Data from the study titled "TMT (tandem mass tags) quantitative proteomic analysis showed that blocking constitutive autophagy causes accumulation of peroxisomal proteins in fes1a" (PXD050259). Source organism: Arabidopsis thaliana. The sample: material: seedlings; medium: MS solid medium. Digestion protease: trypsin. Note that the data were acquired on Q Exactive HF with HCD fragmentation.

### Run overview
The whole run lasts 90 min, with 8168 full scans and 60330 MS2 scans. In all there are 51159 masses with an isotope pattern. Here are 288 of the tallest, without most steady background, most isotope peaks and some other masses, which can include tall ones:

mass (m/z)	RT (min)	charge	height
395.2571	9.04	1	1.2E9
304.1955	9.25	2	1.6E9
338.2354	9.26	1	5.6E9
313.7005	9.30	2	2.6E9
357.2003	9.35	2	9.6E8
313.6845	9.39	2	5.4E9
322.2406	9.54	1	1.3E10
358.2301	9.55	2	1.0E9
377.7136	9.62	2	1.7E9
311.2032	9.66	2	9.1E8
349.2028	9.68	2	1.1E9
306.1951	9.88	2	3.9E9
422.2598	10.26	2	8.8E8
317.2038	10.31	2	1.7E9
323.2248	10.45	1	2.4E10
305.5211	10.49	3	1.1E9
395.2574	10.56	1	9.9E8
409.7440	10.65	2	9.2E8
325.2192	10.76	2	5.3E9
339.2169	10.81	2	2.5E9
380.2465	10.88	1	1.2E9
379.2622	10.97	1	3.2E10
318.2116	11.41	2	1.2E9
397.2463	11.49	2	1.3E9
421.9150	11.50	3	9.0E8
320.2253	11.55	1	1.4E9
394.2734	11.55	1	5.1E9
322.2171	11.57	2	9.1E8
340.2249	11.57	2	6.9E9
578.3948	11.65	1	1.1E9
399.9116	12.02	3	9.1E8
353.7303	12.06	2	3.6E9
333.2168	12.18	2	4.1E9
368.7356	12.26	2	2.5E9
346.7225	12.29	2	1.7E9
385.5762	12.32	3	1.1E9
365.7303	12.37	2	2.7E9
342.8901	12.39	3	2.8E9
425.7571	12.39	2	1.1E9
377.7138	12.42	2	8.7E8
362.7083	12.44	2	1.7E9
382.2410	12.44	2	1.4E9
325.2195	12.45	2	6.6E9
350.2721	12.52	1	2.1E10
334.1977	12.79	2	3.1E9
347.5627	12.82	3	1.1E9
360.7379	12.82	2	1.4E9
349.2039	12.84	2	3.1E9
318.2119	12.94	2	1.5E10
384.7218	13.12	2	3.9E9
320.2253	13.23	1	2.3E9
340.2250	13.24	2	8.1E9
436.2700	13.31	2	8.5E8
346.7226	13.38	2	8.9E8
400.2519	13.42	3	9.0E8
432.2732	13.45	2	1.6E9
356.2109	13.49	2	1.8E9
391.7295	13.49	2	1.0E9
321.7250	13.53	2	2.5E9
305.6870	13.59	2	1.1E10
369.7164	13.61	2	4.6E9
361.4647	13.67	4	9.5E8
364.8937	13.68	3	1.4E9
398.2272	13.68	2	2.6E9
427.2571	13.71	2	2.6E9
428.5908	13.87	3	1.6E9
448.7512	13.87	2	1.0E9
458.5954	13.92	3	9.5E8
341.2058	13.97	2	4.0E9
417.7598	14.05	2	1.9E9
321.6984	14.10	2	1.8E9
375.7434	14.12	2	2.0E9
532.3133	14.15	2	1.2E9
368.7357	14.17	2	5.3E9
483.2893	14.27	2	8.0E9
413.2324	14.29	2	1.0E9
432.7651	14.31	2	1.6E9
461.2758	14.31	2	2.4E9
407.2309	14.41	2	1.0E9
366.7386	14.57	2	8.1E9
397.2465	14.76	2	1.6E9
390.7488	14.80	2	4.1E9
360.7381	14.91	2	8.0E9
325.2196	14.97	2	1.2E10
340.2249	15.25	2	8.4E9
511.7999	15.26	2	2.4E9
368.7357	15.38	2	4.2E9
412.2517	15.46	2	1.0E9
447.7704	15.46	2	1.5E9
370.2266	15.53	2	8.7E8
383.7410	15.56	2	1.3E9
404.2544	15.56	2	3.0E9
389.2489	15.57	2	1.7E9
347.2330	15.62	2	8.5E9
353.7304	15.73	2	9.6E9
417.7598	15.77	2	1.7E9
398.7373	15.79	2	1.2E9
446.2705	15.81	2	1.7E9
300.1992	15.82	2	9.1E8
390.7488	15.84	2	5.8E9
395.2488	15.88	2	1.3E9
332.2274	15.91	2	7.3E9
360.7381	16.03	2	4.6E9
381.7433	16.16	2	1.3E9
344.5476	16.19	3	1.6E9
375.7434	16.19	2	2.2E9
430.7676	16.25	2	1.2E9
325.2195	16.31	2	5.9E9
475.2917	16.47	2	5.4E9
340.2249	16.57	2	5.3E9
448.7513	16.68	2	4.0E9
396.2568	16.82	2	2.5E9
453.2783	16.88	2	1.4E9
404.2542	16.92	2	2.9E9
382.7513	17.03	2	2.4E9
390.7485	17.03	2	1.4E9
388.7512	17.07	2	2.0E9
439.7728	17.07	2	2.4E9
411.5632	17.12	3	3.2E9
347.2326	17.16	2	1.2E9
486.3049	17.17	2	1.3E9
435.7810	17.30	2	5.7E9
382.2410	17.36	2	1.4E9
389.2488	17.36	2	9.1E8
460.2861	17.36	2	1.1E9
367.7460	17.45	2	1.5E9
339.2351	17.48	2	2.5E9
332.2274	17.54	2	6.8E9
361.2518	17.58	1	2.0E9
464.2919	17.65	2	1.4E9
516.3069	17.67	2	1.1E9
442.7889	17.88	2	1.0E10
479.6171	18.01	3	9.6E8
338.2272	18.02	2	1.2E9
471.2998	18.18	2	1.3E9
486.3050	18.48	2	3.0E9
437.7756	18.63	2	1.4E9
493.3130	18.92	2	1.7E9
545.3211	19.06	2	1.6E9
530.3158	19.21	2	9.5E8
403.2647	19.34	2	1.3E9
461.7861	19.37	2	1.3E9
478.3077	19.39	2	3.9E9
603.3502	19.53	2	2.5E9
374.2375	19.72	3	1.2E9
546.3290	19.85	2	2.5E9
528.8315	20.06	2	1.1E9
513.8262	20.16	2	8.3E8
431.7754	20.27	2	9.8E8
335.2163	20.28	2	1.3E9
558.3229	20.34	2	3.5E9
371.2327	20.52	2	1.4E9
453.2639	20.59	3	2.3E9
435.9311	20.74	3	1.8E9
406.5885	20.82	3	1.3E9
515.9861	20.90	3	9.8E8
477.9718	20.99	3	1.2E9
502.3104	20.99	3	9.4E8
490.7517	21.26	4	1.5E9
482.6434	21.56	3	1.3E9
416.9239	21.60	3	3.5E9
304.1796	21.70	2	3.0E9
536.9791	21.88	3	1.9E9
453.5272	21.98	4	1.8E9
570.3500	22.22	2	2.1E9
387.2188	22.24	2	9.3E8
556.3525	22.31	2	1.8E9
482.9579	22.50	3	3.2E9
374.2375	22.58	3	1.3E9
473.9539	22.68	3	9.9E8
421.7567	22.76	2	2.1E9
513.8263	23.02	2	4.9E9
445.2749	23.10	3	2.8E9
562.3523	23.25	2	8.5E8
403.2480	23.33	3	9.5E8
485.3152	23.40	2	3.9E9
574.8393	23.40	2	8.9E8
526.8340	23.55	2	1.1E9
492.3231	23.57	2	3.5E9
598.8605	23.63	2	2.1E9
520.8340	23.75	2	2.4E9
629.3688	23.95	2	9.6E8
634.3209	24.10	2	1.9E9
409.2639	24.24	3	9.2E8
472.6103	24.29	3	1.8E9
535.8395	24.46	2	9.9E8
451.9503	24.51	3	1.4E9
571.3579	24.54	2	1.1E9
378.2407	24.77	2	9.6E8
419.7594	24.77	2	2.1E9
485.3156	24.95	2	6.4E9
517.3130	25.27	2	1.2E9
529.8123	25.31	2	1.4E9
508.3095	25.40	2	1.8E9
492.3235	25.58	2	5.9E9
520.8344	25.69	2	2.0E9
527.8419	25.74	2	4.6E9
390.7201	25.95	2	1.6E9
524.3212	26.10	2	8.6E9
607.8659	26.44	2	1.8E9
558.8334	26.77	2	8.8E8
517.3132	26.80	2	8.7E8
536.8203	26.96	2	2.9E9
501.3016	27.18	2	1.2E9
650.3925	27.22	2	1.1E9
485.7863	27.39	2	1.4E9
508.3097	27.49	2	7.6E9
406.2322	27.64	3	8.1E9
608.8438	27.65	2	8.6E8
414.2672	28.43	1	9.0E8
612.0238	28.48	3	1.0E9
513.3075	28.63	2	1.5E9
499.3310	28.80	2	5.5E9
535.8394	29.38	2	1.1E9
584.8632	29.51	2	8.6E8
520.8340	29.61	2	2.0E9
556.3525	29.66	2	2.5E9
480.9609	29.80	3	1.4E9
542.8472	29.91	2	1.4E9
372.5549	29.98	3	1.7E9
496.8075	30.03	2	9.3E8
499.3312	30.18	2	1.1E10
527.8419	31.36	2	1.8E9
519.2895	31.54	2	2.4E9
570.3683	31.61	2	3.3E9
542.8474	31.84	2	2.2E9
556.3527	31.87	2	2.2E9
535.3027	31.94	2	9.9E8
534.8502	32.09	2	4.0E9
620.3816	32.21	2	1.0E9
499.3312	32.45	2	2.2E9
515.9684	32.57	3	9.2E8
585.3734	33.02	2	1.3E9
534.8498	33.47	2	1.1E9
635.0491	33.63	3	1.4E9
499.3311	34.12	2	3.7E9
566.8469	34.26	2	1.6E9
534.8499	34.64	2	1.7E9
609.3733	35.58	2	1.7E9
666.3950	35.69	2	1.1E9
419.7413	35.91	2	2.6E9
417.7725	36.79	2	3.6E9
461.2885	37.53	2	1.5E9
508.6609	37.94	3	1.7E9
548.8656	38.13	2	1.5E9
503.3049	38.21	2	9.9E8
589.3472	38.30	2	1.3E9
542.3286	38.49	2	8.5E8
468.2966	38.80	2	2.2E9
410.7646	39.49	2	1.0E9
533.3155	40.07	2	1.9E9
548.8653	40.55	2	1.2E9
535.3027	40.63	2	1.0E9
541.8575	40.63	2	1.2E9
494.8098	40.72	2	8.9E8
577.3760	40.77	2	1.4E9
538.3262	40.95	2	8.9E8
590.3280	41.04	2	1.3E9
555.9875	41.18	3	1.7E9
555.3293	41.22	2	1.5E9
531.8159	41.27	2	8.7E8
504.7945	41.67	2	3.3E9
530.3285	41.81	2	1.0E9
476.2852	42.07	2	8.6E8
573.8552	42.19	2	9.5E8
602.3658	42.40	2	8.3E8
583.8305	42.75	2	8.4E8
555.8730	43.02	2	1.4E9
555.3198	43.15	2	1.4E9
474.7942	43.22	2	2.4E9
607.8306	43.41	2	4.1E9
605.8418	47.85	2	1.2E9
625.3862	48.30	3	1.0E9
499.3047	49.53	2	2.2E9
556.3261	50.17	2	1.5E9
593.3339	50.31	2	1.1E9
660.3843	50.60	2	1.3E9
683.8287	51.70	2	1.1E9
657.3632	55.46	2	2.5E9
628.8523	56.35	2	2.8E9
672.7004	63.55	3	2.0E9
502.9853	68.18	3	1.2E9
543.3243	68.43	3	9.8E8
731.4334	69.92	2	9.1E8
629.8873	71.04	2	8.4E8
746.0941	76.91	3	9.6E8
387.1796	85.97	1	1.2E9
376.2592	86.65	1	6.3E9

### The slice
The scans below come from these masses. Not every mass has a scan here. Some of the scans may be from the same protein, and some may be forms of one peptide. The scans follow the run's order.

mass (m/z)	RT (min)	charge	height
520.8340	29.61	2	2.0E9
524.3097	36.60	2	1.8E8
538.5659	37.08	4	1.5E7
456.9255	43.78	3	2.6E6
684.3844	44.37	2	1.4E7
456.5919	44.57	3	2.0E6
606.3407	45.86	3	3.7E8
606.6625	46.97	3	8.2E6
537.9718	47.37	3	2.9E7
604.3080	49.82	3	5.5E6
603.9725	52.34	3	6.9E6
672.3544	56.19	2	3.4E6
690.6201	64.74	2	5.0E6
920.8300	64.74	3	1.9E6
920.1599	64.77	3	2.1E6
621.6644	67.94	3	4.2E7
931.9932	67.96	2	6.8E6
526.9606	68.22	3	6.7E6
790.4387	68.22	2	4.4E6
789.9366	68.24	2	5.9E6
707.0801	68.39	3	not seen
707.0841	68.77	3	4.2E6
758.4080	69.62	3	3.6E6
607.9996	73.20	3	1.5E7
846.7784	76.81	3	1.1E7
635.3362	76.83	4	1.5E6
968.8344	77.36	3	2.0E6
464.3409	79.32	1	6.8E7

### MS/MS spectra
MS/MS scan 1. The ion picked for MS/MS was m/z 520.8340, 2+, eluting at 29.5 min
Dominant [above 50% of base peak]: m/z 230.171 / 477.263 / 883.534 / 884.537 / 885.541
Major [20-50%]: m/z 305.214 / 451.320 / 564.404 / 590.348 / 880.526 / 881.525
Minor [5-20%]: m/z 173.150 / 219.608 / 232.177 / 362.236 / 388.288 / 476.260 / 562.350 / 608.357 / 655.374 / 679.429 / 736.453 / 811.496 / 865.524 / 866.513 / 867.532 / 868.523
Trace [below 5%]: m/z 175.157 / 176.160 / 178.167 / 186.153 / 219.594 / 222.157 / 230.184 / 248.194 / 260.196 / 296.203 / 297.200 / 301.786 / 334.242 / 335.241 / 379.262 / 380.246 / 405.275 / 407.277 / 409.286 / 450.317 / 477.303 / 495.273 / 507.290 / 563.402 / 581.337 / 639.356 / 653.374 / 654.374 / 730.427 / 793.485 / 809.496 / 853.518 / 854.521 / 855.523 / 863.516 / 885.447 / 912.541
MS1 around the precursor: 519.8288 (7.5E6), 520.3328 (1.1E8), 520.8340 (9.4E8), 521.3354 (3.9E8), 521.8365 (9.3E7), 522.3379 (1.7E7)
Matches: unidentified

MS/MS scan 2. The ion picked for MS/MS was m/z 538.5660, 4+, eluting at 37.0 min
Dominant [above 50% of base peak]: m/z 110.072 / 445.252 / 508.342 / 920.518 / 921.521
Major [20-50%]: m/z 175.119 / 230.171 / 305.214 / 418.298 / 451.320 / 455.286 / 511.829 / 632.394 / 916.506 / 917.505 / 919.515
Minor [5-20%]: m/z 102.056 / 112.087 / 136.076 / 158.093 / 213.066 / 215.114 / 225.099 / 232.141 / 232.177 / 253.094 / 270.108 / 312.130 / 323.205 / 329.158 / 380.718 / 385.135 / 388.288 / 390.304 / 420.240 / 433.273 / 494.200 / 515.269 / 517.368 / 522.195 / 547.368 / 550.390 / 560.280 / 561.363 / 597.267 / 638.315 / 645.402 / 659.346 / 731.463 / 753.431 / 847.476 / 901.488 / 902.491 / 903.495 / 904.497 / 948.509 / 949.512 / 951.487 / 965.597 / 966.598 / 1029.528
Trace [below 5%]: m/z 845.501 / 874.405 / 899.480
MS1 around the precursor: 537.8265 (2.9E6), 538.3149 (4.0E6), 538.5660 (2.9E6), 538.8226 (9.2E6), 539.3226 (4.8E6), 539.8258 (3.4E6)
Matches: {"(tmtpro)-GK(tmtpro)DLVPGDDHGK(tmtpro) isolated at M+1": "high"}
Protein: Jacalin-related lectin 22 (JAL22, O80950)
Fragment annotation: 451.320 -> y1 +K(tmtpro), 508.342 -> y2 +G, 645.402 -> y3 +H, 323.205 -> y3(2+), 380.718 -> y4(2+) +D, 1029.528 -> y7 +PGD, 515.269 -> y7(2+), 455.286 -> b3(2+) +(tmtpro)-GK(tmtpro)D, 511.829 -> b4(2+) +L, 561.363 -> b5(2+) +V, 753.431 -> b9(2+), 270.108 -> internal PGD, 385.135 -> internal PGDD, 522.195 -> internal PGDDH, 110.072 -> imm. H, 305.214 -> whole tag

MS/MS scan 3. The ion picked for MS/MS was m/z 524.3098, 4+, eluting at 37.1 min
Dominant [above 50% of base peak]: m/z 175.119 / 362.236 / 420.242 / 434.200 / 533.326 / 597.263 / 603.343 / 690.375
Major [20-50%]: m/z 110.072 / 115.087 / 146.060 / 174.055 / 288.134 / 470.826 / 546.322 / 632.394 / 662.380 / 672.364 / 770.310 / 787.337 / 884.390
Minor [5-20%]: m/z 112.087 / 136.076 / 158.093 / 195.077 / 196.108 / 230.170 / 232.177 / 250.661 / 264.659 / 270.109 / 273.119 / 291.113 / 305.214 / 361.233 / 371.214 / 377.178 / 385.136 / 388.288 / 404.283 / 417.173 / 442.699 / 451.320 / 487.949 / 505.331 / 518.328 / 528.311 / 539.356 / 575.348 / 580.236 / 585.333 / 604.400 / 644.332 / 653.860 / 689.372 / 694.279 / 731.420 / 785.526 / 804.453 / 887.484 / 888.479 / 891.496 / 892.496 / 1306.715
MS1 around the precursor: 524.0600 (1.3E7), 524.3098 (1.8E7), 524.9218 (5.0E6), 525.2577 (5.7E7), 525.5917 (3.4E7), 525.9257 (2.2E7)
Matches: {"(tmtpro)-DLVPGDDHGK(tmtpro)K(tmtpro) isolated at M+1": "high"}
Protein: Jacalin-related lectin 22 (JAL22, O80950)
Fragment annotation: 451.320 -> y1 +K(tmtpro), 470.826 -> y3(2+) +GK(tmtpro), 539.356 -> y4(2+) +H, 731.420 -> y8(2+), 487.949 -> y8(3+), 420.242 -> b1 +(tmtpro)-D, 533.326 -> b2 +L, 632.394 -> b3 +V, 505.331 -> a2, 604.400 -> a3, 270.109 -> internal PGD, 385.136 -> internal PGDD, 110.072 -> imm. H, 305.214 -> whole tag

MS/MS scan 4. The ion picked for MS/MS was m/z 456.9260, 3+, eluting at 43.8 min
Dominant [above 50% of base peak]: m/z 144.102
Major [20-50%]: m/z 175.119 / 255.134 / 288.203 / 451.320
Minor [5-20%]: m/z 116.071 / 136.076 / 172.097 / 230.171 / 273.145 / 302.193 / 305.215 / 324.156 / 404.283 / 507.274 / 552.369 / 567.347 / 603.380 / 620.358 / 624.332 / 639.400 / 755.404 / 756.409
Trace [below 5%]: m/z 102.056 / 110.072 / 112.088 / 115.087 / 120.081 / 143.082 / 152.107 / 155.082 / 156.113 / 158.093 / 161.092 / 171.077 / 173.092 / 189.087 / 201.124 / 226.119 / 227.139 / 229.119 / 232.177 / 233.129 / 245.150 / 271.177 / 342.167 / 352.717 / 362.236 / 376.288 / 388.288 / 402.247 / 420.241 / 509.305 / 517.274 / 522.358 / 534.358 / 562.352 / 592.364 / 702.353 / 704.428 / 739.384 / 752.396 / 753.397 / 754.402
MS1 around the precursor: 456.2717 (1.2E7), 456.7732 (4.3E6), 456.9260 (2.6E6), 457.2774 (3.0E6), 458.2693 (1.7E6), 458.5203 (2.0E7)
Matches: {"(tmtpro)-VYVGQDLNR isolated at M+1": "medium"}
Protein: Jacalin-related lectin 22 (JAL22, O80950) (or a close relative), if the peptide is right
Fragment annotation: 175.119 -> y1 +R, 402.247 -> y3 +LN, 517.274 -> y4 +D, 702.353 -> y6 +GQ, 404.283 -> b1 +(tmtpro)-V, 567.347 -> b2 +Y, 158.093 -> y1-17, 376.288 -> a1, 112.088 -> imm. R-17, 136.076 -> imm. Y, 305.215 -> whole tag

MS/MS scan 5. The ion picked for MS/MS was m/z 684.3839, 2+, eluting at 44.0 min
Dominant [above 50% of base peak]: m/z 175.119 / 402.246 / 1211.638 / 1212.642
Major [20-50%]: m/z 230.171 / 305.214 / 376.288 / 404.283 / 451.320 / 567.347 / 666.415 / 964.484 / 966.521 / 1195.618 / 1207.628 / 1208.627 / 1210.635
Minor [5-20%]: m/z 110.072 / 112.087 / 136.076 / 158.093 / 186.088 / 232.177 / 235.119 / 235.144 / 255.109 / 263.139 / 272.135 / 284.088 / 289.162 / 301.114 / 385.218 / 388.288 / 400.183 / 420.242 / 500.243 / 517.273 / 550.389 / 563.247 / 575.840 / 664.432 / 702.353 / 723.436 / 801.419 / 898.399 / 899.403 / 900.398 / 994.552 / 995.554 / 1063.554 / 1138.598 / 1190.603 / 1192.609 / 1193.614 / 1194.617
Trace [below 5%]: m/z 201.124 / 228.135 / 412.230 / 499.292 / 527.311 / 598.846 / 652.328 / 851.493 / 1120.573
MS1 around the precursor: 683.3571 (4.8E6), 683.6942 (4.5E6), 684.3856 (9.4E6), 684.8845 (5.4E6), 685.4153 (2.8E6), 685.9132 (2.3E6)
Matches: {"(tmtpro)-VYVGQDLNR": "medium", "(tmtpro)-VYVGQDINR": "very low"}
Protein: Jacalin-related lectin 22 (JAL22, O80950) (or a close relative)
Fragment annotation for the first candidate: 175.119 -> y1 +R, 289.162 -> y2 +N, 402.246 -> y3 +L, 517.273 -> y4 +D, 702.353 -> y6 +GQ, 801.419 -> y7 +V, 964.484 -> y8 +Y, 404.283 -> b1 +(tmtpro)-V, 567.347 -> b2 +Y, 666.415 -> b3 +V, 723.436 -> b4 +G, 851.493 -> b5 +Q, 966.521 -> b6 +D, 158.093 -> y1-17, 272.135 -> y2-17, 385.218 -> y3-17, 500.243 -> y4-17, 376.288 -> a1, 186.088 -> internal GQ, 228.135 -> internal LN, 235.144 -> internal YV-28, 263.139 -> internal YV, 301.114 -> internal GQD, 400.183 -> internal VGQD, 112.087 -> imm. R-17, 136.076 -> imm. Y, 305.214 -> whole tag

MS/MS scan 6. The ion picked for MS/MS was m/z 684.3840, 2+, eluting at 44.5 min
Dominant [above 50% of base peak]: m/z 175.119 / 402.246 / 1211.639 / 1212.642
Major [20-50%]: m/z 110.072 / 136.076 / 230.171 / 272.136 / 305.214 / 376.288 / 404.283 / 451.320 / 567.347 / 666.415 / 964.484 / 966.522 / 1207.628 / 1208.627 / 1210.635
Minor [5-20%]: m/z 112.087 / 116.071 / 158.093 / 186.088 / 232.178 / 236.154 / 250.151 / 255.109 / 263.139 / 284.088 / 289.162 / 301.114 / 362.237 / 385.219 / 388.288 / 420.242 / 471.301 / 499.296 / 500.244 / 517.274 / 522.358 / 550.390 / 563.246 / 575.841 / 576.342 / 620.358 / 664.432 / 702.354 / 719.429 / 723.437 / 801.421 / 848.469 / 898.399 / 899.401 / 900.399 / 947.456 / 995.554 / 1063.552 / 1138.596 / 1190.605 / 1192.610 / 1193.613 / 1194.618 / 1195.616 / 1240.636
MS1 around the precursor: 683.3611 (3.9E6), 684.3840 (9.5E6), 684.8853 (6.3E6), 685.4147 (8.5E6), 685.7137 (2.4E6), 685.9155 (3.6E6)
Matches: {"(tmtpro)-VYVGQDLNR": "medium", "(tmtpro)-VYVGQDINR": "very low"}
Protein: Jacalin-related lectin 22 (JAL22, O80950) (or a close relative)
Fragment annotation for the first candidate: 175.119 -> y1 +R, 289.162 -> y2 +N, 402.246 -> y3 +L, 517.274 -> y4 +D, 702.354 -> y6 +GQ, 801.421 -> y7 +V, 964.484 -> y8 +Y, 404.283 -> b1 +(tmtpro)-V, 567.347 -> b2 +Y, 666.415 -> b3 +V, 723.437 -> b4 +G, 966.522 -> b6 +QD, 158.093 -> y1-17, 272.136 -> y2-17, 385.219 -> y3-17, 500.244 -> y4-17, 947.456 -> y8-17, 376.288 -> a1, 186.088 -> internal GQ, 263.139 -> internal YV, 301.114 -> internal GQD, 112.087 -> imm. R-17, 136.076 -> imm. Y, 305.214 -> whole tag

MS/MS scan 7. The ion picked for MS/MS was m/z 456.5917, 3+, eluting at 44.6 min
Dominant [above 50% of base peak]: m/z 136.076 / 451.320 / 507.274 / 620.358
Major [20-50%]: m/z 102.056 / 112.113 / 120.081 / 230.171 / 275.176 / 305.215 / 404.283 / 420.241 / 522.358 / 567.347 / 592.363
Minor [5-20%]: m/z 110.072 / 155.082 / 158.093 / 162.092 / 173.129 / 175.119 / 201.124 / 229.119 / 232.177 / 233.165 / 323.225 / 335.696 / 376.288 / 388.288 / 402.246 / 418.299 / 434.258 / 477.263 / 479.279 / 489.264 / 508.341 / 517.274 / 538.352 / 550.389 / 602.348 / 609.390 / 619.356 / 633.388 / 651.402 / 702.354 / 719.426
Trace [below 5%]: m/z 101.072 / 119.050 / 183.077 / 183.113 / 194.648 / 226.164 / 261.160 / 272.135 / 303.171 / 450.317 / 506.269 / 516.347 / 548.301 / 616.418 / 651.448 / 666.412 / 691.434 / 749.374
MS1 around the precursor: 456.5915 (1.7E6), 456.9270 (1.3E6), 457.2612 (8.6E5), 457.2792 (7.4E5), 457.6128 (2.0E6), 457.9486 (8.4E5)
Matches: {"(tmtpro)-VYVGQDLNR": "medium", "(tmtpro)-VYVGQDINR": "very low"}
Protein: Jacalin-related lectin 22 (JAL22, O80950) (or a close relative)
Fragment annotation for the first candidate: 175.119 -> y1 +R, 402.246 -> y3 +LN, 517.274 -> y4 +D, 702.354 -> y6 +GQ, 404.283 -> b1 +(tmtpro)-V, 567.347 -> b2 +Y, 666.412 -> b3 +V, 158.093 -> y1-17, 272.135 -> y2-17, 376.288 -> a1, 101.072 -> imm. Q, 136.076 -> imm. Y, 305.215 -> whole tag

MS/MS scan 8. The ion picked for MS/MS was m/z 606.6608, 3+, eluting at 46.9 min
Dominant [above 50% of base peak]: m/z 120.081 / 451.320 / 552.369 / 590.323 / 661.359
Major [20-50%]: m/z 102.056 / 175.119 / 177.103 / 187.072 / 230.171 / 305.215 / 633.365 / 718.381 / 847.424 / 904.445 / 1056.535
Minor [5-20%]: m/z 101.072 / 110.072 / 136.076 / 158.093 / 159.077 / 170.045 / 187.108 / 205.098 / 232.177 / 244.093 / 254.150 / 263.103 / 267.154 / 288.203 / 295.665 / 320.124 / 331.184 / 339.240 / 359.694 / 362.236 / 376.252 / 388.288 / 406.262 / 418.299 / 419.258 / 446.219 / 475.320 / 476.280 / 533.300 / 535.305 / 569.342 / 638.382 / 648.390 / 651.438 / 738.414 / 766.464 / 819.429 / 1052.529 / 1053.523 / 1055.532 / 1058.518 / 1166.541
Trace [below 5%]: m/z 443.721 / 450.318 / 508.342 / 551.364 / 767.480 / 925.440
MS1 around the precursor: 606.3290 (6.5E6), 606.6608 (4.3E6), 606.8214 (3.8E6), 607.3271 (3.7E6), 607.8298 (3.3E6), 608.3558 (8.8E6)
Matches: {"(tmtpro)-GGGGGAGEGFDVTK(tmtpro) isolated at M+1": "high"}
Protein: Developmentally-regulated G-protein 3 (DRG3, Q9SVA6)
Fragment annotation: 451.320 -> y1 +K(tmtpro), 552.369 -> y2 +T, 651.438 -> y3 +V, 766.464 -> y4 +D, 362.236 -> b1 +(tmtpro)-G, 419.258 -> b2 +G, 476.280 -> b3 +G, 533.300 -> b4 +G, 590.323 -> b5 +G, 661.359 -> b6 +A, 718.381 -> b7 +G, 847.424 -> b8 +E, 904.445 -> b9 +G, 1166.541 -> b11 +FD, 633.365 -> a6, 819.429 -> a8, 159.077 -> internal GE-28, 177.103 -> internal GF-28, 187.072 -> internal GE, 205.098 -> internal GF, 244.093 -> internal GEG, 263.103 -> internal FD, 320.124 -> internal GFD, 102.056 -> imm. E, 120.081 -> imm. F, 305.215 -> whole tag

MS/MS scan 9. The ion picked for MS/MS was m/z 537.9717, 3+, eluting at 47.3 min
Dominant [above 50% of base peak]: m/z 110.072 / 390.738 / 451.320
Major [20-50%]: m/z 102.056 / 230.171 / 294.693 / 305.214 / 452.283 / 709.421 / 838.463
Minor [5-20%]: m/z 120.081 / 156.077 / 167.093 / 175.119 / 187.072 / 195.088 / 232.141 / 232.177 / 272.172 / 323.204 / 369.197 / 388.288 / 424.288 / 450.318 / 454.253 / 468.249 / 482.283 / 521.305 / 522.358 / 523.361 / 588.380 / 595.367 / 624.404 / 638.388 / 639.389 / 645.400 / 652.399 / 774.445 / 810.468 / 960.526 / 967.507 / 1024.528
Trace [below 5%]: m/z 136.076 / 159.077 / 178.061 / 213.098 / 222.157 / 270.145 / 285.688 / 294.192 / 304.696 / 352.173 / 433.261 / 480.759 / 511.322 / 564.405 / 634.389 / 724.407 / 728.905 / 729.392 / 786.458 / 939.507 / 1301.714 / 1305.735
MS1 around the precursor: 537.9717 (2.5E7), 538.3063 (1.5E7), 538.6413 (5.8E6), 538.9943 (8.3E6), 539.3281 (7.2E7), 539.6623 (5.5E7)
Matches: {"(tmtpro)-FSLGEEGHK(tmtpro)": "high"}
Protein: Jacalin-related lectin 22 (JAL22, O80950)
Fragment annotation: 451.320 -> y1 +K(tmtpro), 588.380 -> y2 +H, 294.693 -> y2(2+), 645.400 -> y3 +G, 323.204 -> y3(2+), 774.445 -> y4 +E, 480.759 -> y6(2+) +GE, 452.283 -> b1 +(tmtpro)-F, 652.399 -> b3 +SL, 709.421 -> b4 +G, 838.463 -> b5 +E, 967.507 -> b6 +E, 1024.528 -> b7 +G, 521.305 -> b2-18, 634.389 -> b3-18, 424.288 -> a1, 511.322 -> a2, 624.404 -> a3, 810.468 -> a5, 939.507 -> a6, 159.077 -> internal GE-28, 167.093 -> internal GH-28, 187.072 -> internal GE, 195.088 -> internal GH, 102.056 -> imm. E, 110.072 -> imm. H, 120.081 -> imm. F, 305.214 -> whole tag

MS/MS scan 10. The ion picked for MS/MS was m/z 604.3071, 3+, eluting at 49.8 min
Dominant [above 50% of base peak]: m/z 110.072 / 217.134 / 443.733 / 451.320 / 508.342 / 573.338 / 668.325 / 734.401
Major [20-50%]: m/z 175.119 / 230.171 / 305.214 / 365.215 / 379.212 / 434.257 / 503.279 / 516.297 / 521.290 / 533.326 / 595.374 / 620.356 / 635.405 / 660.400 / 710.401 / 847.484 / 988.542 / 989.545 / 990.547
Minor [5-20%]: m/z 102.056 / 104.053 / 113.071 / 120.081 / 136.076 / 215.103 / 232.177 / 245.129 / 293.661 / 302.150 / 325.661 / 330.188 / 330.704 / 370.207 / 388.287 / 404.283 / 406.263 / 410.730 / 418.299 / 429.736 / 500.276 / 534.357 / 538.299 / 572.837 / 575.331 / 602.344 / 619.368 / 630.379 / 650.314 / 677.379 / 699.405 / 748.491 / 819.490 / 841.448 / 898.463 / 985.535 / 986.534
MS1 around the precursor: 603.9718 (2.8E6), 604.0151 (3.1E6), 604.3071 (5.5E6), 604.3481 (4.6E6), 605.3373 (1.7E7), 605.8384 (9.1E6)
Matches: {"(tmtpro)-ESM(ox)PFGMDSGK(tmtpro) isolated at M+1": "high"}
Protein: Jacalin-related lectin 22 (JAL22, O80950)
Fragment annotation: 451.320 -> y1 +K(tmtpro), 508.342 -> y2 +G, 595.374 -> y3 +S, 710.401 -> y4 +D, 841.448 -> y5 +M, 898.463 -> y6 +G, 434.257 -> b1 +(tmtpro)-E, 521.290 -> b2 +S, 668.325 -> b3 +M(ox), 503.279 -> b2-18, 650.314 -> b3-18, 406.263 -> a1, 302.150 -> internal PFG, 102.056 -> imm. E, 104.053 -> imm. M, 120.081 -> imm. F, 305.214 -> whole tag

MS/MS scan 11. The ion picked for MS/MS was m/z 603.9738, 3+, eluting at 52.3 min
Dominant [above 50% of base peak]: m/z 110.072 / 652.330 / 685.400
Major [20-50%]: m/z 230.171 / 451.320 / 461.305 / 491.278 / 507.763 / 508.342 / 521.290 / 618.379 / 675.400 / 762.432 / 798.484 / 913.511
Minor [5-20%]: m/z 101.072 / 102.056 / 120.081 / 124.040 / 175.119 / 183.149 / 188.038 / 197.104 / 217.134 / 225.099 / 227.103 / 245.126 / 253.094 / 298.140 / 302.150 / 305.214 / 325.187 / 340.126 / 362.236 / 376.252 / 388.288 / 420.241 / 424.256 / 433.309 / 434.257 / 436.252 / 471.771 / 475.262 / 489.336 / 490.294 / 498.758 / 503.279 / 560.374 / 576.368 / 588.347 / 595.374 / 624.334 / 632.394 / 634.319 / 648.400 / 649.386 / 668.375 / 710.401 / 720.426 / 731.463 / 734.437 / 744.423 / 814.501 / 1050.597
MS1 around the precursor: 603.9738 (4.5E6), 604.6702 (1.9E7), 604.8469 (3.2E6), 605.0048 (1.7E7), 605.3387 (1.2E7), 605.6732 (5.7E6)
Matches: {"(tmtpro)-ESMPFGM(ox)DSGK(tmtpro)": "high"}
Protein: Jacalin-related lectin 22 (JAL22, O80950)
Fragment annotation: 451.320 -> y1 +K(tmtpro), 508.342 -> y2 +G, 595.374 -> y3 +S, 710.401 -> y4 +D, 434.257 -> b1 +(tmtpro)-E, 521.290 -> b2 +S, 652.330 -> b3 +M, 433.309 -> y1-18, 503.279 -> b2-18, 634.319 -> b3-18, 624.334 -> a3, 102.056 -> imm. E, 120.081 -> imm. F, 305.214 -> whole tag

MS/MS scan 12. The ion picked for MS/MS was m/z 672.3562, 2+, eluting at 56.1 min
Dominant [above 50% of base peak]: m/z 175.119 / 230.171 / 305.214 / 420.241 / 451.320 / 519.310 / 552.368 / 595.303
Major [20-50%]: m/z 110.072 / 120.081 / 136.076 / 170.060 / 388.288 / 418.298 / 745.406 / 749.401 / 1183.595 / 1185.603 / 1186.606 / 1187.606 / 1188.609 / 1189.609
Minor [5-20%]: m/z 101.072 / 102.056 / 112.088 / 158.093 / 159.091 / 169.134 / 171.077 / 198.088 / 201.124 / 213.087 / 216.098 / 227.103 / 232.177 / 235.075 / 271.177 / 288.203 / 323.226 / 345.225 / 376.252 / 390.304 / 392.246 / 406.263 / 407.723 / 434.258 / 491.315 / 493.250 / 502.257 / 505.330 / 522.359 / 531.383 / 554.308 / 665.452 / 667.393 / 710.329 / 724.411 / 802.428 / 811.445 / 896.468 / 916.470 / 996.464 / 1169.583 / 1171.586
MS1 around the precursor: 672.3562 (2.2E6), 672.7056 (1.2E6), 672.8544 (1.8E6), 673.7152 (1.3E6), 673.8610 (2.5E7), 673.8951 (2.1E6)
Matches: {"(tmtpro)-TVEDFC(cam)IR": "fairly high"}
Protein: Developmentally-regulated G-protein 3 (DRG3, Q9SVA6)
Fragment annotation: 175.119 -> y1 +R, 288.203 -> y2 +I, 595.303 -> y4 +FC(cam), 710.329 -> y5 +D, 406.263 -> b1 +(tmtpro)-T, 505.330 -> b2 +V, 749.401 -> b4 +ED, 896.468 -> b5 +F, 1169.583 -> b7 +C(cam)I, 158.093 -> y1-17, 271.177 -> y2-17, 102.056 -> imm. E, 112.088 -> imm. R-17, 120.081 -> imm. F, 305.214 -> whole tag
Probably co-isolated: (tmtpro)-DVPEGNSLSM(ox)ITK(tmtpro) (3+, m/z 672.37): 451.320 -> y1, 519.310 -> b2, 552.368 -> y2, 665.452 -> y3, 745.406 -> b4, 802.428 -> b5, 916.470 -> b6

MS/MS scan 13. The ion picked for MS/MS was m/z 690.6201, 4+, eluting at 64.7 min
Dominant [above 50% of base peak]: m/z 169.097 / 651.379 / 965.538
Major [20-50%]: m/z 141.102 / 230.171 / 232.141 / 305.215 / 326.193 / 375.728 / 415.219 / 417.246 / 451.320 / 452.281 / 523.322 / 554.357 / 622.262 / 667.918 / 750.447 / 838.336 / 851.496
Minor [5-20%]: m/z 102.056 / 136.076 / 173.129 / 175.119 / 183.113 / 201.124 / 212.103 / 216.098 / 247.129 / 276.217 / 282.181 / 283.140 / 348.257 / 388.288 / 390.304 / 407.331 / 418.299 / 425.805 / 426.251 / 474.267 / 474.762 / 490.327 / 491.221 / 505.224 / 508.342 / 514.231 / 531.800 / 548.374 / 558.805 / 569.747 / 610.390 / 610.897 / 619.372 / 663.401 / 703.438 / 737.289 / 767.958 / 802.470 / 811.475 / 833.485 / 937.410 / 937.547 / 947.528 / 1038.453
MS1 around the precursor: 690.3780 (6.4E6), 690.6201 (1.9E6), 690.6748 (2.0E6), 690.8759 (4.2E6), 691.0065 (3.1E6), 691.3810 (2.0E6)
Matches: {"(tmtpro)-IK(tmtpro)EQLNAESVTVTDMSGDGR isolated at M+1": "high"}
Protein: Protein BOLA4, chloroplastic/mitochondrial (BOLA4, Q9LF68)
Fragment annotation: 175.119 -> y1 +R, 232.141 -> y2 +G, 491.221 -> y5 +SGD, 622.262 -> y6 +M, 737.289 -> y7 +D, 838.336 -> y8 +T, 937.410 -> y9 +V, 1038.453 -> y10 +T, 418.299 -> b1 +(tmtpro)-I, 425.805 -> b2(2+) +K(tmtpro), 490.327 -> b3(2+) +E, 554.357 -> b4(2+) +Q, 610.897 -> b5(2+) +L, 667.918 -> b6(2+) +N, 703.438 -> b7(2+) +A, 767.958 -> b8(2+) +E, 811.475 -> b9(2+) +S, 802.470 -> b9-18(2+), 390.304 -> a1, 102.056 -> imm. E, 305.215 -> whole tag

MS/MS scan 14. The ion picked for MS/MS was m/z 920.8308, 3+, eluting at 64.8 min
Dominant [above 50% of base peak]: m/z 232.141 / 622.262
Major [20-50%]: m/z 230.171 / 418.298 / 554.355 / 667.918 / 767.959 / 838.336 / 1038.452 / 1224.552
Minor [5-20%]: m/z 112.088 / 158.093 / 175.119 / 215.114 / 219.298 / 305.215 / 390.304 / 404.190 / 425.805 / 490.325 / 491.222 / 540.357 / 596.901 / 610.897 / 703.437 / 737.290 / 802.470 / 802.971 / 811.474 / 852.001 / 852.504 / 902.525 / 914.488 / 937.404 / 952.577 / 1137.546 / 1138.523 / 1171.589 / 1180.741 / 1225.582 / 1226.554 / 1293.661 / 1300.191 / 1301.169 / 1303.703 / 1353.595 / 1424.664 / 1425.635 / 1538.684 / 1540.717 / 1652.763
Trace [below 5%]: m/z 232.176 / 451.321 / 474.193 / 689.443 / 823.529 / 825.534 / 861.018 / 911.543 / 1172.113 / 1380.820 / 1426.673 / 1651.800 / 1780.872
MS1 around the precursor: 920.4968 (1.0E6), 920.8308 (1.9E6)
Matches: {"(tmtpro)-IK(tmtpro)EQLNAESVTVTDMSGDGR isolated at M+2": "high"}
Protein: Protein BOLA4, chloroplastic/mitochondrial (BOLA4, Q9LF68)
Fragment annotation: 175.119 -> y1 +R, 232.141 -> y2 +G, 404.190 -> y4 +GD, 491.222 -> y5 +S, 622.262 -> y6 +M, 737.290 -> y7 +D, 838.336 -> y8 +T, 937.404 -> y9 +V, 1038.452 -> y10 +T, 1224.552 -> y12 +SV, 1353.595 -> y13 +E, 1538.684 -> y15 +NA, 418.298 -> b1 +(tmtpro)-I, 425.805 -> b2(2+) +K(tmtpro), 490.325 -> b3(2+) +E, 554.355 -> b4(2+) +Q, 610.897 -> b5(2+) +L, 667.918 -> b6(2+) +N, 703.437 -> b7(2+) +A, 767.959 -> b8(2+) +E, 811.474 -> b9(2+) +S, 158.093 -> y1-17, 215.114 -> y2-17, 474.193 -> y5-17, 802.470 -> b9-18(2+), 852.001 -> b10-18(2+), 852.504 -> b10-17(2+), 902.525 -> b11-18(2+), 390.304 -> a1, 914.488 -> precursor-17(3+), 112.088 -> imm. R-17, 305.215 -> whole tag, 802.971 -> b9-18(2+) iso1

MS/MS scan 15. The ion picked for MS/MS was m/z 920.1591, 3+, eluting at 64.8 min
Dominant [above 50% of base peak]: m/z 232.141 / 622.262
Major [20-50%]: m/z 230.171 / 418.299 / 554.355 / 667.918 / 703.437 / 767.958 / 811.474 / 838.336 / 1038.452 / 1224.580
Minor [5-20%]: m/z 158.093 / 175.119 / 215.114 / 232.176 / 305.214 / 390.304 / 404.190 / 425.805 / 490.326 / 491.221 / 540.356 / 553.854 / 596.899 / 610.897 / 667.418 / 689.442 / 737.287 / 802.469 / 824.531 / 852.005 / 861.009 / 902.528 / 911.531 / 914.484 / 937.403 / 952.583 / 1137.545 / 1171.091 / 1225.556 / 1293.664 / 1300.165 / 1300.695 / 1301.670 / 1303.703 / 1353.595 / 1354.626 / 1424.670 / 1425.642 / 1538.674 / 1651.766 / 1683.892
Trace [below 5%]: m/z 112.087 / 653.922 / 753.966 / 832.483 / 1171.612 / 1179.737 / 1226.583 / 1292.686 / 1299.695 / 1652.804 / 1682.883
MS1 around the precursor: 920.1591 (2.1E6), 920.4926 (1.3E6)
Matches: {"(tmtpro)-IK(tmtpro)EQLNAESVTVTDMSGDGR": "high"}
Protein: Protein BOLA4, chloroplastic/mitochondrial (BOLA4, Q9LF68)
Fragment annotation: 175.119 -> y1 +R, 232.141 -> y2 +G, 404.190 -> y4 +GD, 491.221 -> y5 +S, 622.262 -> y6 +M, 737.287 -> y7 +D, 838.336 -> y8 +T, 937.403 -> y9 +V, 1038.452 -> y10 +T, 1353.595 -> y13 +ESV, 1538.674 -> y15 +NA, 1651.766 -> y16 +L, 1171.091 -> y19(2+) +K(tmtpro)EQ, 418.299 -> b1 +(tmtpro)-I, 425.805 -> b2(2+) +K(tmtpro), 490.326 -> b3(2+) +E, 554.355 -> b4(2+) +Q, 610.897 -> b5(2+) +L, 667.918 -> b6(2+) +N, 703.437 -> b7(2+) +A, 767.958 -> b8(2+) +E, 811.474 -> b9(2+) +S, 861.009 -> b10(2+) +V, 911.531 -> b11(2+) +T, 1292.686 -> b19(2+), 158.093 -> y1-17, 215.114 -> y2-17, 802.469 -> b9-18(2+), 852.005 -> b10-18(2+), 902.528 -> b11-18(2+), 390.304 -> a1, 914.484 -> precursor-17(3+), 112.087 -> imm. R-17, 305.214 -> whole tag

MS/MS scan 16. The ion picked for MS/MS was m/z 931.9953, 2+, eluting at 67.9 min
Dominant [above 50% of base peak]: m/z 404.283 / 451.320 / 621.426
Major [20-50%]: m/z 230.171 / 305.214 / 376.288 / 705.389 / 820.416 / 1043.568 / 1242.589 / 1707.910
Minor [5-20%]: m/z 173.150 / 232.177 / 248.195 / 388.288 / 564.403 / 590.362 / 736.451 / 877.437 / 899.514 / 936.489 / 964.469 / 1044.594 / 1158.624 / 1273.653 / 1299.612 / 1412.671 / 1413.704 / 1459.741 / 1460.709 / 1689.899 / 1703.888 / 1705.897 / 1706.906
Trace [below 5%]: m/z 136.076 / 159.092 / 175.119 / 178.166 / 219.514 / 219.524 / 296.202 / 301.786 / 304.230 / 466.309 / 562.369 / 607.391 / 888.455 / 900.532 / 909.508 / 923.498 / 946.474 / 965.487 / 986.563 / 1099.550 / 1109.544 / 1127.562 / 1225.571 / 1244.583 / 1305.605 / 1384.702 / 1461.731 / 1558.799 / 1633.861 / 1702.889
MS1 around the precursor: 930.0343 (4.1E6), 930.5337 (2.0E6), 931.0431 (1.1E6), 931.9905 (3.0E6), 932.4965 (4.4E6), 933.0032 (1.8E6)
Matches: {"(tmtpro)-VWDDGSYDGIK(tmtpro)": "high"}
Protein: Jacalin-related lectin 22 (JAL22, O80950)
Fragment annotation: 451.320 -> y1 +K(tmtpro), 564.403 -> y2 +I, 621.426 -> y3 +G, 736.451 -> y4 +D, 899.514 -> y5 +Y, 1043.568 -> y7 +GS, 404.283 -> b1 +(tmtpro)-V, 590.362 -> b2 +W, 705.389 -> b3 +D, 820.416 -> b4 +D, 877.437 -> b5 +G, 964.469 -> b6 +S, 1412.671 -> b10, 376.288 -> a1, 562.369 -> a2, 136.076 -> imm. Y, 159.092 -> imm. W, 305.214 -> whole tag

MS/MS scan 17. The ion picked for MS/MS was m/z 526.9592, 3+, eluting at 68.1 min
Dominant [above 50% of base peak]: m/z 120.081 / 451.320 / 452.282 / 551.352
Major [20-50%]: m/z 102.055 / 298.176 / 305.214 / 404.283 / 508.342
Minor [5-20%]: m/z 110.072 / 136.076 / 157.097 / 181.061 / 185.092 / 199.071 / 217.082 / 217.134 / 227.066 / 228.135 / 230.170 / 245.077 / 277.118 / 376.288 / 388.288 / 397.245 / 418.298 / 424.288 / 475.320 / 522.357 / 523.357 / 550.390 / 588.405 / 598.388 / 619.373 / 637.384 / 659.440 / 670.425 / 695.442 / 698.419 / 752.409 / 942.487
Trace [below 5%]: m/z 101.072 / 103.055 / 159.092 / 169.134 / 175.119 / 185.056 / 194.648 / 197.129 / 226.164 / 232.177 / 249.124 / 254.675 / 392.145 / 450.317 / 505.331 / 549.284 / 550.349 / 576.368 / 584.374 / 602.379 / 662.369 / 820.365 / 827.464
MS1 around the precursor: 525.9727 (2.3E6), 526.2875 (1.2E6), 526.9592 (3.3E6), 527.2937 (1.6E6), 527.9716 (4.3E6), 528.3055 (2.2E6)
Matches: {"(tmtpro)-FVFEDEGK(tmtpro)": "high"}
Protein: Jacalin-related lectin 22 (JAL22, O80950)
Fragment annotation: 451.320 -> y1 +K(tmtpro), 226.164 -> y1(2+), 508.342 -> y2 +G, 254.675 -> y2(2+), 637.384 -> y3 +E, 752.409 -> y4 +D, 452.282 -> b1 +(tmtpro)-F, 551.352 -> b2 +V, 698.419 -> b3 +F, 827.464 -> b4 +E, 942.487 -> b5 +D, 619.373 -> y3-18, 424.288 -> a1, 523.357 -> a2, 670.425 -> a3, 217.082 -> internal ED-28, 227.066 -> internal ED-18, 245.077 -> internal ED, 249.124 -> internal FE-28, 277.118 -> internal FE, 392.145 -> internal FED, 102.055 -> imm. E, 120.081 -> imm. F, 305.214 -> whole tag

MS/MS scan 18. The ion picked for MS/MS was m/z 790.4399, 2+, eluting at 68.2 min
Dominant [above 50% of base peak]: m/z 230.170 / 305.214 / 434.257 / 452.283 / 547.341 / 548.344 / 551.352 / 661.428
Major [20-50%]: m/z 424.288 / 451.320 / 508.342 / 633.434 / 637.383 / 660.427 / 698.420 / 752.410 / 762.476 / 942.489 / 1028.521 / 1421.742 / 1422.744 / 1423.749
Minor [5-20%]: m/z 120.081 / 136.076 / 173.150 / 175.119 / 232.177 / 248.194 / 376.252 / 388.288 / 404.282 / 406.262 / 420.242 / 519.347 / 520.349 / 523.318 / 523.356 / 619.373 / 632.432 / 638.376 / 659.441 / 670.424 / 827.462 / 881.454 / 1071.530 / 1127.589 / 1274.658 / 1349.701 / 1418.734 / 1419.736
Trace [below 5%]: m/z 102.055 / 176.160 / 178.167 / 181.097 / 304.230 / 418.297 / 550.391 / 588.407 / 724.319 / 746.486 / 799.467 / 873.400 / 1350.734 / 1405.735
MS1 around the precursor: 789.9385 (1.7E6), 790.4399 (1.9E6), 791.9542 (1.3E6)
Matches: {"(tmtpro)-FVFEDEGK(tmtpro) isolated at M+1": "high"}
Protein: Jacalin-related lectin 22 (JAL22, O80950)
Fragment annotation: 451.320 -> y1 +K(tmtpro), 508.342 -> y2 +G, 637.383 -> y3 +E, 752.410 -> y4 +D, 881.454 -> y5 +E, 1028.521 -> y6 +F, 1127.589 -> y7 +V, 452.283 -> b1 +(tmtpro)-F, 551.352 -> b2 +V, 698.420 -> b3 +F, 827.462 -> b4 +E, 942.489 -> b5 +D, 1071.530 -> b6 +E, 619.373 -> y3-18, 424.288 -> a1, 523.356 -> a2, 670.424 -> a3, 799.467 -> a4, 102.055 -> imm. E, 120.081 -> imm. F, 305.214 -> whole tag

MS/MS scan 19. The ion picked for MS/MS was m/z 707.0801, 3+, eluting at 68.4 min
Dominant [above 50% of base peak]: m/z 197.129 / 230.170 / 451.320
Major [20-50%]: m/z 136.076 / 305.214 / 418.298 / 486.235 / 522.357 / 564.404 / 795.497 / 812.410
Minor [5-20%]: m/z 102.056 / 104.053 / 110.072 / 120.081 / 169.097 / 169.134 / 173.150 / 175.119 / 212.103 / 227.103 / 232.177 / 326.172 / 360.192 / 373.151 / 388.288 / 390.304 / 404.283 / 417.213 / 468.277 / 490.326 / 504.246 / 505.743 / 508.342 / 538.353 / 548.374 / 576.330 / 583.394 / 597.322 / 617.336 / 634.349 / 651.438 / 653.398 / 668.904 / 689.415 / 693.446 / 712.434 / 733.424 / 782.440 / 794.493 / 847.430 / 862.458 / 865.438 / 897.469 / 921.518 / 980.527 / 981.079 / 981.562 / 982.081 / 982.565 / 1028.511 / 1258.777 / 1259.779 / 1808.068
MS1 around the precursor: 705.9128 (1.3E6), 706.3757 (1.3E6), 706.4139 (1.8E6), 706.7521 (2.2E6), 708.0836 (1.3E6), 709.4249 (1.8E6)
Matches: {"(tmtpro)-IK(tmtpro)EIEDEMAK(tmtpro) isolated at M+1": "high"}
Protein: Developmentally-regulated G-protein 3 (DRG3, Q9SVA6)
Fragment annotation: 451.320 -> y1 +K(tmtpro), 522.357 -> y2 +A, 653.398 -> y3 +M, 782.440 -> y4 +E, 897.469 -> y5 +D, 418.298 -> b1 +(tmtpro)-I, 490.326 -> b3(2+) +K(tmtpro)E, 668.904 -> b6(2+) +IED, 733.424 -> b7(2+) +E, 538.353 -> b4-17(2+), 390.304 -> a1, 102.056 -> imm. E, 104.053 -> imm. M, 305.214 -> whole tag

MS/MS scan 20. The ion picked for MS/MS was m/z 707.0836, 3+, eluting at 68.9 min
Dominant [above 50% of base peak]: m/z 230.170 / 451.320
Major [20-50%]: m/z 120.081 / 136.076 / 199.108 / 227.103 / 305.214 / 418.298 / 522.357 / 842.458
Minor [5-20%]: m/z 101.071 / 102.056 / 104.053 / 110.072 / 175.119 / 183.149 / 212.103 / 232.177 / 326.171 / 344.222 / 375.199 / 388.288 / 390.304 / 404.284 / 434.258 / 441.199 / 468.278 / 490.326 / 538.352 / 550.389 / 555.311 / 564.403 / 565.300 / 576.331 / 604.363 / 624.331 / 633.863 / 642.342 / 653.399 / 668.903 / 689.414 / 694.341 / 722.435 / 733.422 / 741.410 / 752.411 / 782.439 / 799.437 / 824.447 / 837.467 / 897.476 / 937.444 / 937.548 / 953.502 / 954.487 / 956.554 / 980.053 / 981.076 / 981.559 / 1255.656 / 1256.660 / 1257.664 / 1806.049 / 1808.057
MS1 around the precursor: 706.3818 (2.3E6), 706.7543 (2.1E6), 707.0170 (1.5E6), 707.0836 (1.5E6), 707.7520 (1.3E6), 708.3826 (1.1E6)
Matches: {"(tmtpro)-IK(tmtpro)EIEDEMAK(tmtpro) isolated at M+1": "high"}
Protein: Developmentally-regulated G-protein 3 (DRG3, Q9SVA6)
Fragment annotation: 451.320 -> y1 +K(tmtpro), 522.357 -> y2 +A, 653.399 -> y3 +M, 782.439 -> y4 +E, 897.476 -> y5 +D, 418.298 -> b1 +(tmtpro)-I, 490.326 -> b3(2+) +K(tmtpro)E, 668.903 -> b6(2+) +IED, 733.422 -> b7(2+) +E, 842.458 -> y9-17(2+), 538.352 -> b4-17(2+), 390.304 -> a1, 102.056 -> imm. E, 104.053 -> imm. M, 305.214 -> whole tag

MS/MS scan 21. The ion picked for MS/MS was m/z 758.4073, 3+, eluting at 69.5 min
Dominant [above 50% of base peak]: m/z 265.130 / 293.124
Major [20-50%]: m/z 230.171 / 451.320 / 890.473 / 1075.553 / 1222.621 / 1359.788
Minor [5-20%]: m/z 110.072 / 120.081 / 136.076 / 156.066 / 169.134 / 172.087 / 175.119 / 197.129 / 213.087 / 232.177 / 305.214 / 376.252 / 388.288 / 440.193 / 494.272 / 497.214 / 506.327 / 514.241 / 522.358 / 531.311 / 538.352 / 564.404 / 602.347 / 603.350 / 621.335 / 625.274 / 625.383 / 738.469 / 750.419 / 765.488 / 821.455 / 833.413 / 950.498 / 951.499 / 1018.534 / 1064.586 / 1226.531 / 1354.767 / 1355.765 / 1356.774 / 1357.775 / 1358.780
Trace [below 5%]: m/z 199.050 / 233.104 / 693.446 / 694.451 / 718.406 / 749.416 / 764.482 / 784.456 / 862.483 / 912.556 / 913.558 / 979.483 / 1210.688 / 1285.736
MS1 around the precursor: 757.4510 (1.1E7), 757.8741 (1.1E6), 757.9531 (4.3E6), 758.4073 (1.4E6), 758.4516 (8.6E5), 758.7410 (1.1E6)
Matches: {"(tmtpro)-AMNPDYDDPVILSSK(tmtpro)": "high"}
Protein: Developmentally-regulated G-protein 3 (DRG3, Q9SVA6)
Fragment annotation: 451.320 -> y1 +K(tmtpro), 538.352 -> y2 +S, 625.383 -> y3 +S, 738.469 -> y4 +L, 376.252 -> b1 +(tmtpro)-A, 621.335 -> b3 +MN, 833.413 -> b5 +PD, 1226.531 -> b8 +YDD, 136.076 -> imm. Y, 305.214 -> whole tag

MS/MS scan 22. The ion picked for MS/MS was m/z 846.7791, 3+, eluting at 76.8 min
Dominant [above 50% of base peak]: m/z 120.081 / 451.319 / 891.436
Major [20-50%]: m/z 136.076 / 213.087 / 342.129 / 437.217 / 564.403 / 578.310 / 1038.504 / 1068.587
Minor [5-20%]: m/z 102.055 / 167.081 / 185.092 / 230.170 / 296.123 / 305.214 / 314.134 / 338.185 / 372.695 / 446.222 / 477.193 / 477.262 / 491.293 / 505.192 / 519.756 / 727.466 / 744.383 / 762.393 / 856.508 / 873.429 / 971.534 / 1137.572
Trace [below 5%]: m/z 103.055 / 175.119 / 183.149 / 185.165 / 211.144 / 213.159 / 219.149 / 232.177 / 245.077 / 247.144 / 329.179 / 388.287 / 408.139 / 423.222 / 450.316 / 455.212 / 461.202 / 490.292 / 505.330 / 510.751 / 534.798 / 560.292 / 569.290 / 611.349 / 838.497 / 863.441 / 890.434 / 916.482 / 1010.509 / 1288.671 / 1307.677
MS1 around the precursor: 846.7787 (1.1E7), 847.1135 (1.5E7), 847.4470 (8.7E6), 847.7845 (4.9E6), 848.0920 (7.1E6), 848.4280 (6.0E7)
Matches: {"(tmtpro)-GDTPSEFVLGYPDEYIK(tmtpro)": "high"}
Protein: Jacalin-related lectin 22 (JAL22, O80950)
Fragment annotation: 451.319 -> y1 +K(tmtpro), 564.403 -> y2 +I, 727.466 -> y3 +Y, 856.508 -> y4 +E, 971.534 -> y5 +D, 1068.587 -> y6 +P, 534.798 -> y6(2+), 1288.671 -> y8 +GY, 477.262 -> b2 +(tmtpro)-GD, 578.310 -> b3 +T, 762.393 -> b5 +PS, 891.436 -> b6 +E, 1038.504 -> b7 +F, 1137.572 -> b8 +V, 1307.677 -> b10 +LG, 838.497 -> y4-18, 744.383 -> b5-18, 873.429 -> b6-18, 863.441 -> a6, 1010.509 -> a7, 167.081 -> internal PS-18, 185.092 -> internal PS, 185.165 -> internal VL-28, 213.087 -> internal PD, 213.159 -> internal VL, 219.149 -> internal FV-28, 245.077 -> internal DE, 247.144 -> internal FV, 296.123 -> internal DTP-18, 314.134 -> internal DTP, 342.129 -> internal PDE, 408.139 -> internal DEY, 461.202 -> internal PSEF, 505.192 -> internal YPDE, 102.055 -> imm. E, 120.081 -> imm. F, 136.076 -> imm. Y, 305.214 -> whole tag

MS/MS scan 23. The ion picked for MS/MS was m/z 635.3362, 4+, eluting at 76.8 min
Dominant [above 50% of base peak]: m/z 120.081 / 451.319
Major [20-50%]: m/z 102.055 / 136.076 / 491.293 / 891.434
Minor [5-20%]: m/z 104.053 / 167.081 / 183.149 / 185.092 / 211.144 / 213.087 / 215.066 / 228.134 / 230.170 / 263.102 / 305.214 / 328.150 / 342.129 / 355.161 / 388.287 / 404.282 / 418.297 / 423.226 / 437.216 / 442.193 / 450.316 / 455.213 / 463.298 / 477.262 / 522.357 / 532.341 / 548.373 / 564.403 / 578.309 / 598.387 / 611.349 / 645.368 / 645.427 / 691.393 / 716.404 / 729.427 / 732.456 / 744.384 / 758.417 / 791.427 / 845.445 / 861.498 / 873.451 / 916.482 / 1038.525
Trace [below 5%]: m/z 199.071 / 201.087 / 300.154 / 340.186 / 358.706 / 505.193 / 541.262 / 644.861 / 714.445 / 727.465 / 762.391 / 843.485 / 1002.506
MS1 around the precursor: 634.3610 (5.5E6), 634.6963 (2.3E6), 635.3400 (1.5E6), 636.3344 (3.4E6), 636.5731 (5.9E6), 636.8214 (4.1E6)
Same neutral mass as scan 22, in a different charge state and at about the same time. Recurring here: scan 22's b2, b3, b5, b6, y1, y2 and y3.
Matches: {"(tmtpro)-GDTPSEFVLGYPDEYIK(tmtpro)": "high"}
Protein: Jacalin-related lectin 22 (JAL22, O80950)
Fragment annotation: 451.319 -> y1 +K(tmtpro), 564.403 -> y2 +I, 727.465 -> y3 +Y, 477.262 -> b2 +(tmtpro)-GD, 578.309 -> b3 +T, 762.391 -> b5 +PS, 891.434 -> b6 +E, 744.384 -> b5-18, 342.129 -> internal PDE, 505.193 -> internal YPDE, 102.055 -> imm. E, 120.081 -> imm. F, 136.076 -> imm. Y, 305.214 -> whole tag

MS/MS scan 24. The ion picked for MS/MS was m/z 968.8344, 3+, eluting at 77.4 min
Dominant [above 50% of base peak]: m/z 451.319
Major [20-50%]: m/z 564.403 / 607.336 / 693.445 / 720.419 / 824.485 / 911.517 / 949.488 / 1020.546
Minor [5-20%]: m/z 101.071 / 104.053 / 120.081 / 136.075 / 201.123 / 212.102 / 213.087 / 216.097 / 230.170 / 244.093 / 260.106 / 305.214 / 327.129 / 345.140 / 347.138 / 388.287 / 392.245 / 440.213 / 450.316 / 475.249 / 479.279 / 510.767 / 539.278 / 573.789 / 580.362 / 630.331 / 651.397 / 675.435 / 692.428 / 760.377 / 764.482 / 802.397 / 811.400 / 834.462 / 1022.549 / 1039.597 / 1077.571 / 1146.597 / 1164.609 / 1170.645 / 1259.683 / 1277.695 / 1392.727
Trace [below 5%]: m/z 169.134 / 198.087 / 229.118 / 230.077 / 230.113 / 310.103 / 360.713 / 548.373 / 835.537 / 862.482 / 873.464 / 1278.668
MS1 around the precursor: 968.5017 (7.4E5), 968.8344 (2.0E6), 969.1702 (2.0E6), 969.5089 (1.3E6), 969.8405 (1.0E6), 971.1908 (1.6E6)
Matches: {"(tmtpro)-SSQINDAGSIDQTLMQSMELK(tmtpro)": "high"}
Protein: Protein BOLA4, chloroplastic/mitochondrial (BOLA4, Q9LF68)
Fragment annotation: 451.319 -> y1 +K(tmtpro), 564.403 -> y2 +L, 693.445 -> y3 +E, 824.485 -> y4 +M, 911.517 -> y5 +S, 392.245 -> b1 +(tmtpro)-S, 479.279 -> b2 +S, 607.336 -> b3 +Q, 720.419 -> b4 +I, 834.462 -> b5 +N, 949.488 -> b6 +D, 675.435 -> y3-18, 1022.549 -> y6-17, 692.428 -> a4, 198.087 -> internal SQ-18, 201.123 -> internal SI, 212.102 -> internal QT-18, 216.097 -> internal SQ, 229.118 -> internal ID, 230.077 -> internal ND, 230.113 -> internal QT, 244.093 -> internal DQ, 260.106 -> internal MQ, 327.129 -> internal DQT-18, 345.140 -> internal DQT, 347.138 -> internal MQS, 101.071 -> imm. Q, 104.053 -> imm. M, 305.214 -> whole tag

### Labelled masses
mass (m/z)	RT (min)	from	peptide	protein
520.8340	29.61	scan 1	unknown	-
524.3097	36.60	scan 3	(tmtpro)-DLVPGDDHGK(tmtpro)K(tmtpro) isolated at M+1	JAL22
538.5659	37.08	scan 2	(tmtpro)-GK(tmtpro)DLVPGDDHGK(tmtpro) isolated at M+1	JAL22
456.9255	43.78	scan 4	(tmtpro)-VYVGQDLNR isolated at M+1 (uncertain)	JAL22 (or a close relative), if the peptide is right
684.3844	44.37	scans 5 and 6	(tmtpro)-VYVGQDLNR (I or L uncertain)	JAL22 (or a close relative)
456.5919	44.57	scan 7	(tmtpro)-VYVGQDLNR (I or L uncertain)	JAL22 (or a close relative)
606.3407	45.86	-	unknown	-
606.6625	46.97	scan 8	(tmtpro)-GGGGGAGEGFDVTK(tmtpro) isolated at M+1	DRG3
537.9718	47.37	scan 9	(tmtpro)-FSLGEEGHK(tmtpro)	JAL22
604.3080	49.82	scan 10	(tmtpro)-ESM(ox)PFGMDSGK(tmtpro) isolated at M+1	JAL22
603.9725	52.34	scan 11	(tmtpro)-ESMPFGM(ox)DSGK(tmtpro)	JAL22
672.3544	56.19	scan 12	(tmtpro)-TVEDFC(cam)IR	DRG3
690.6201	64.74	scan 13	(tmtpro)-IK(tmtpro)EQLNAESVTVTDMSGDGR isolated at M+1	BOLA4
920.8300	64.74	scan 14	(tmtpro)-IK(tmtpro)EQLNAESVTVTDMSGDGR isolated at M+2	BOLA4
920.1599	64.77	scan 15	(tmtpro)-IK(tmtpro)EQLNAESVTVTDMSGDGR	BOLA4
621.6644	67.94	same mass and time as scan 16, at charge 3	(tmtpro)-VWDDGSYDGIK(tmtpro)	JAL22
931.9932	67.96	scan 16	(tmtpro)-VWDDGSYDGIK(tmtpro)	JAL22
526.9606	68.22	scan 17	(tmtpro)-FVFEDEGK(tmtpro)	JAL22
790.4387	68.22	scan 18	(tmtpro)-FVFEDEGK(tmtpro) isolated at M+1	JAL22
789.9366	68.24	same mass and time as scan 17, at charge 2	(tmtpro)-FVFEDEGK(tmtpro)	JAL22
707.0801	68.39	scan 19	(tmtpro)-IK(tmtpro)EIEDEMAK(tmtpro) isolated at M+1	DRG3
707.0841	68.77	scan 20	(tmtpro)-IK(tmtpro)EIEDEMAK(tmtpro) isolated at M+1	DRG3
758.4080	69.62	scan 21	(tmtpro)-AMNPDYDDPVILSSK(tmtpro)	DRG3
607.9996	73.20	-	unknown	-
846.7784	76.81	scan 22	(tmtpro)-GDTPSEFVLGYPDEYIK(tmtpro)	JAL22
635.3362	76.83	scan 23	(tmtpro)-GDTPSEFVLGYPDEYIK(tmtpro)	JAL22
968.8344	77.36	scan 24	(tmtpro)-SSQINDAGSIDQTLMQSMELK(tmtpro)	BOLA4
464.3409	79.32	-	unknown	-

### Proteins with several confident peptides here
- Scans 2, 3, 5, 6, 7, 9, 10, 11, 16, 17, 18, 22 and 23: 8 peptides of Jacalin-related lectin 22 (JAL22, O80950). These scans cover residues 30-38, 124-131, 173-183, 216-232, 355-367, 412-422 and 424-432 of its 458 residues. 1 of the peptides could also come from a close relative. Scan 4 may belong here too.
- Scans 8, 12, 19, 20 and 21: 4 peptides of Developmentally-regulated G-protein 3 (DRG3, Q9SVA6). These scans cover residues 8-17, 49-62, 301-315 and 318-325 of its 369 residues.
- Scans 13, 14, 15 and 24: 2 peptides of Protein BOLA4, chloroplastic/mitochondrial (BOLA4, Q9LF68). These scans cover residues 88-128 of its 177 residues.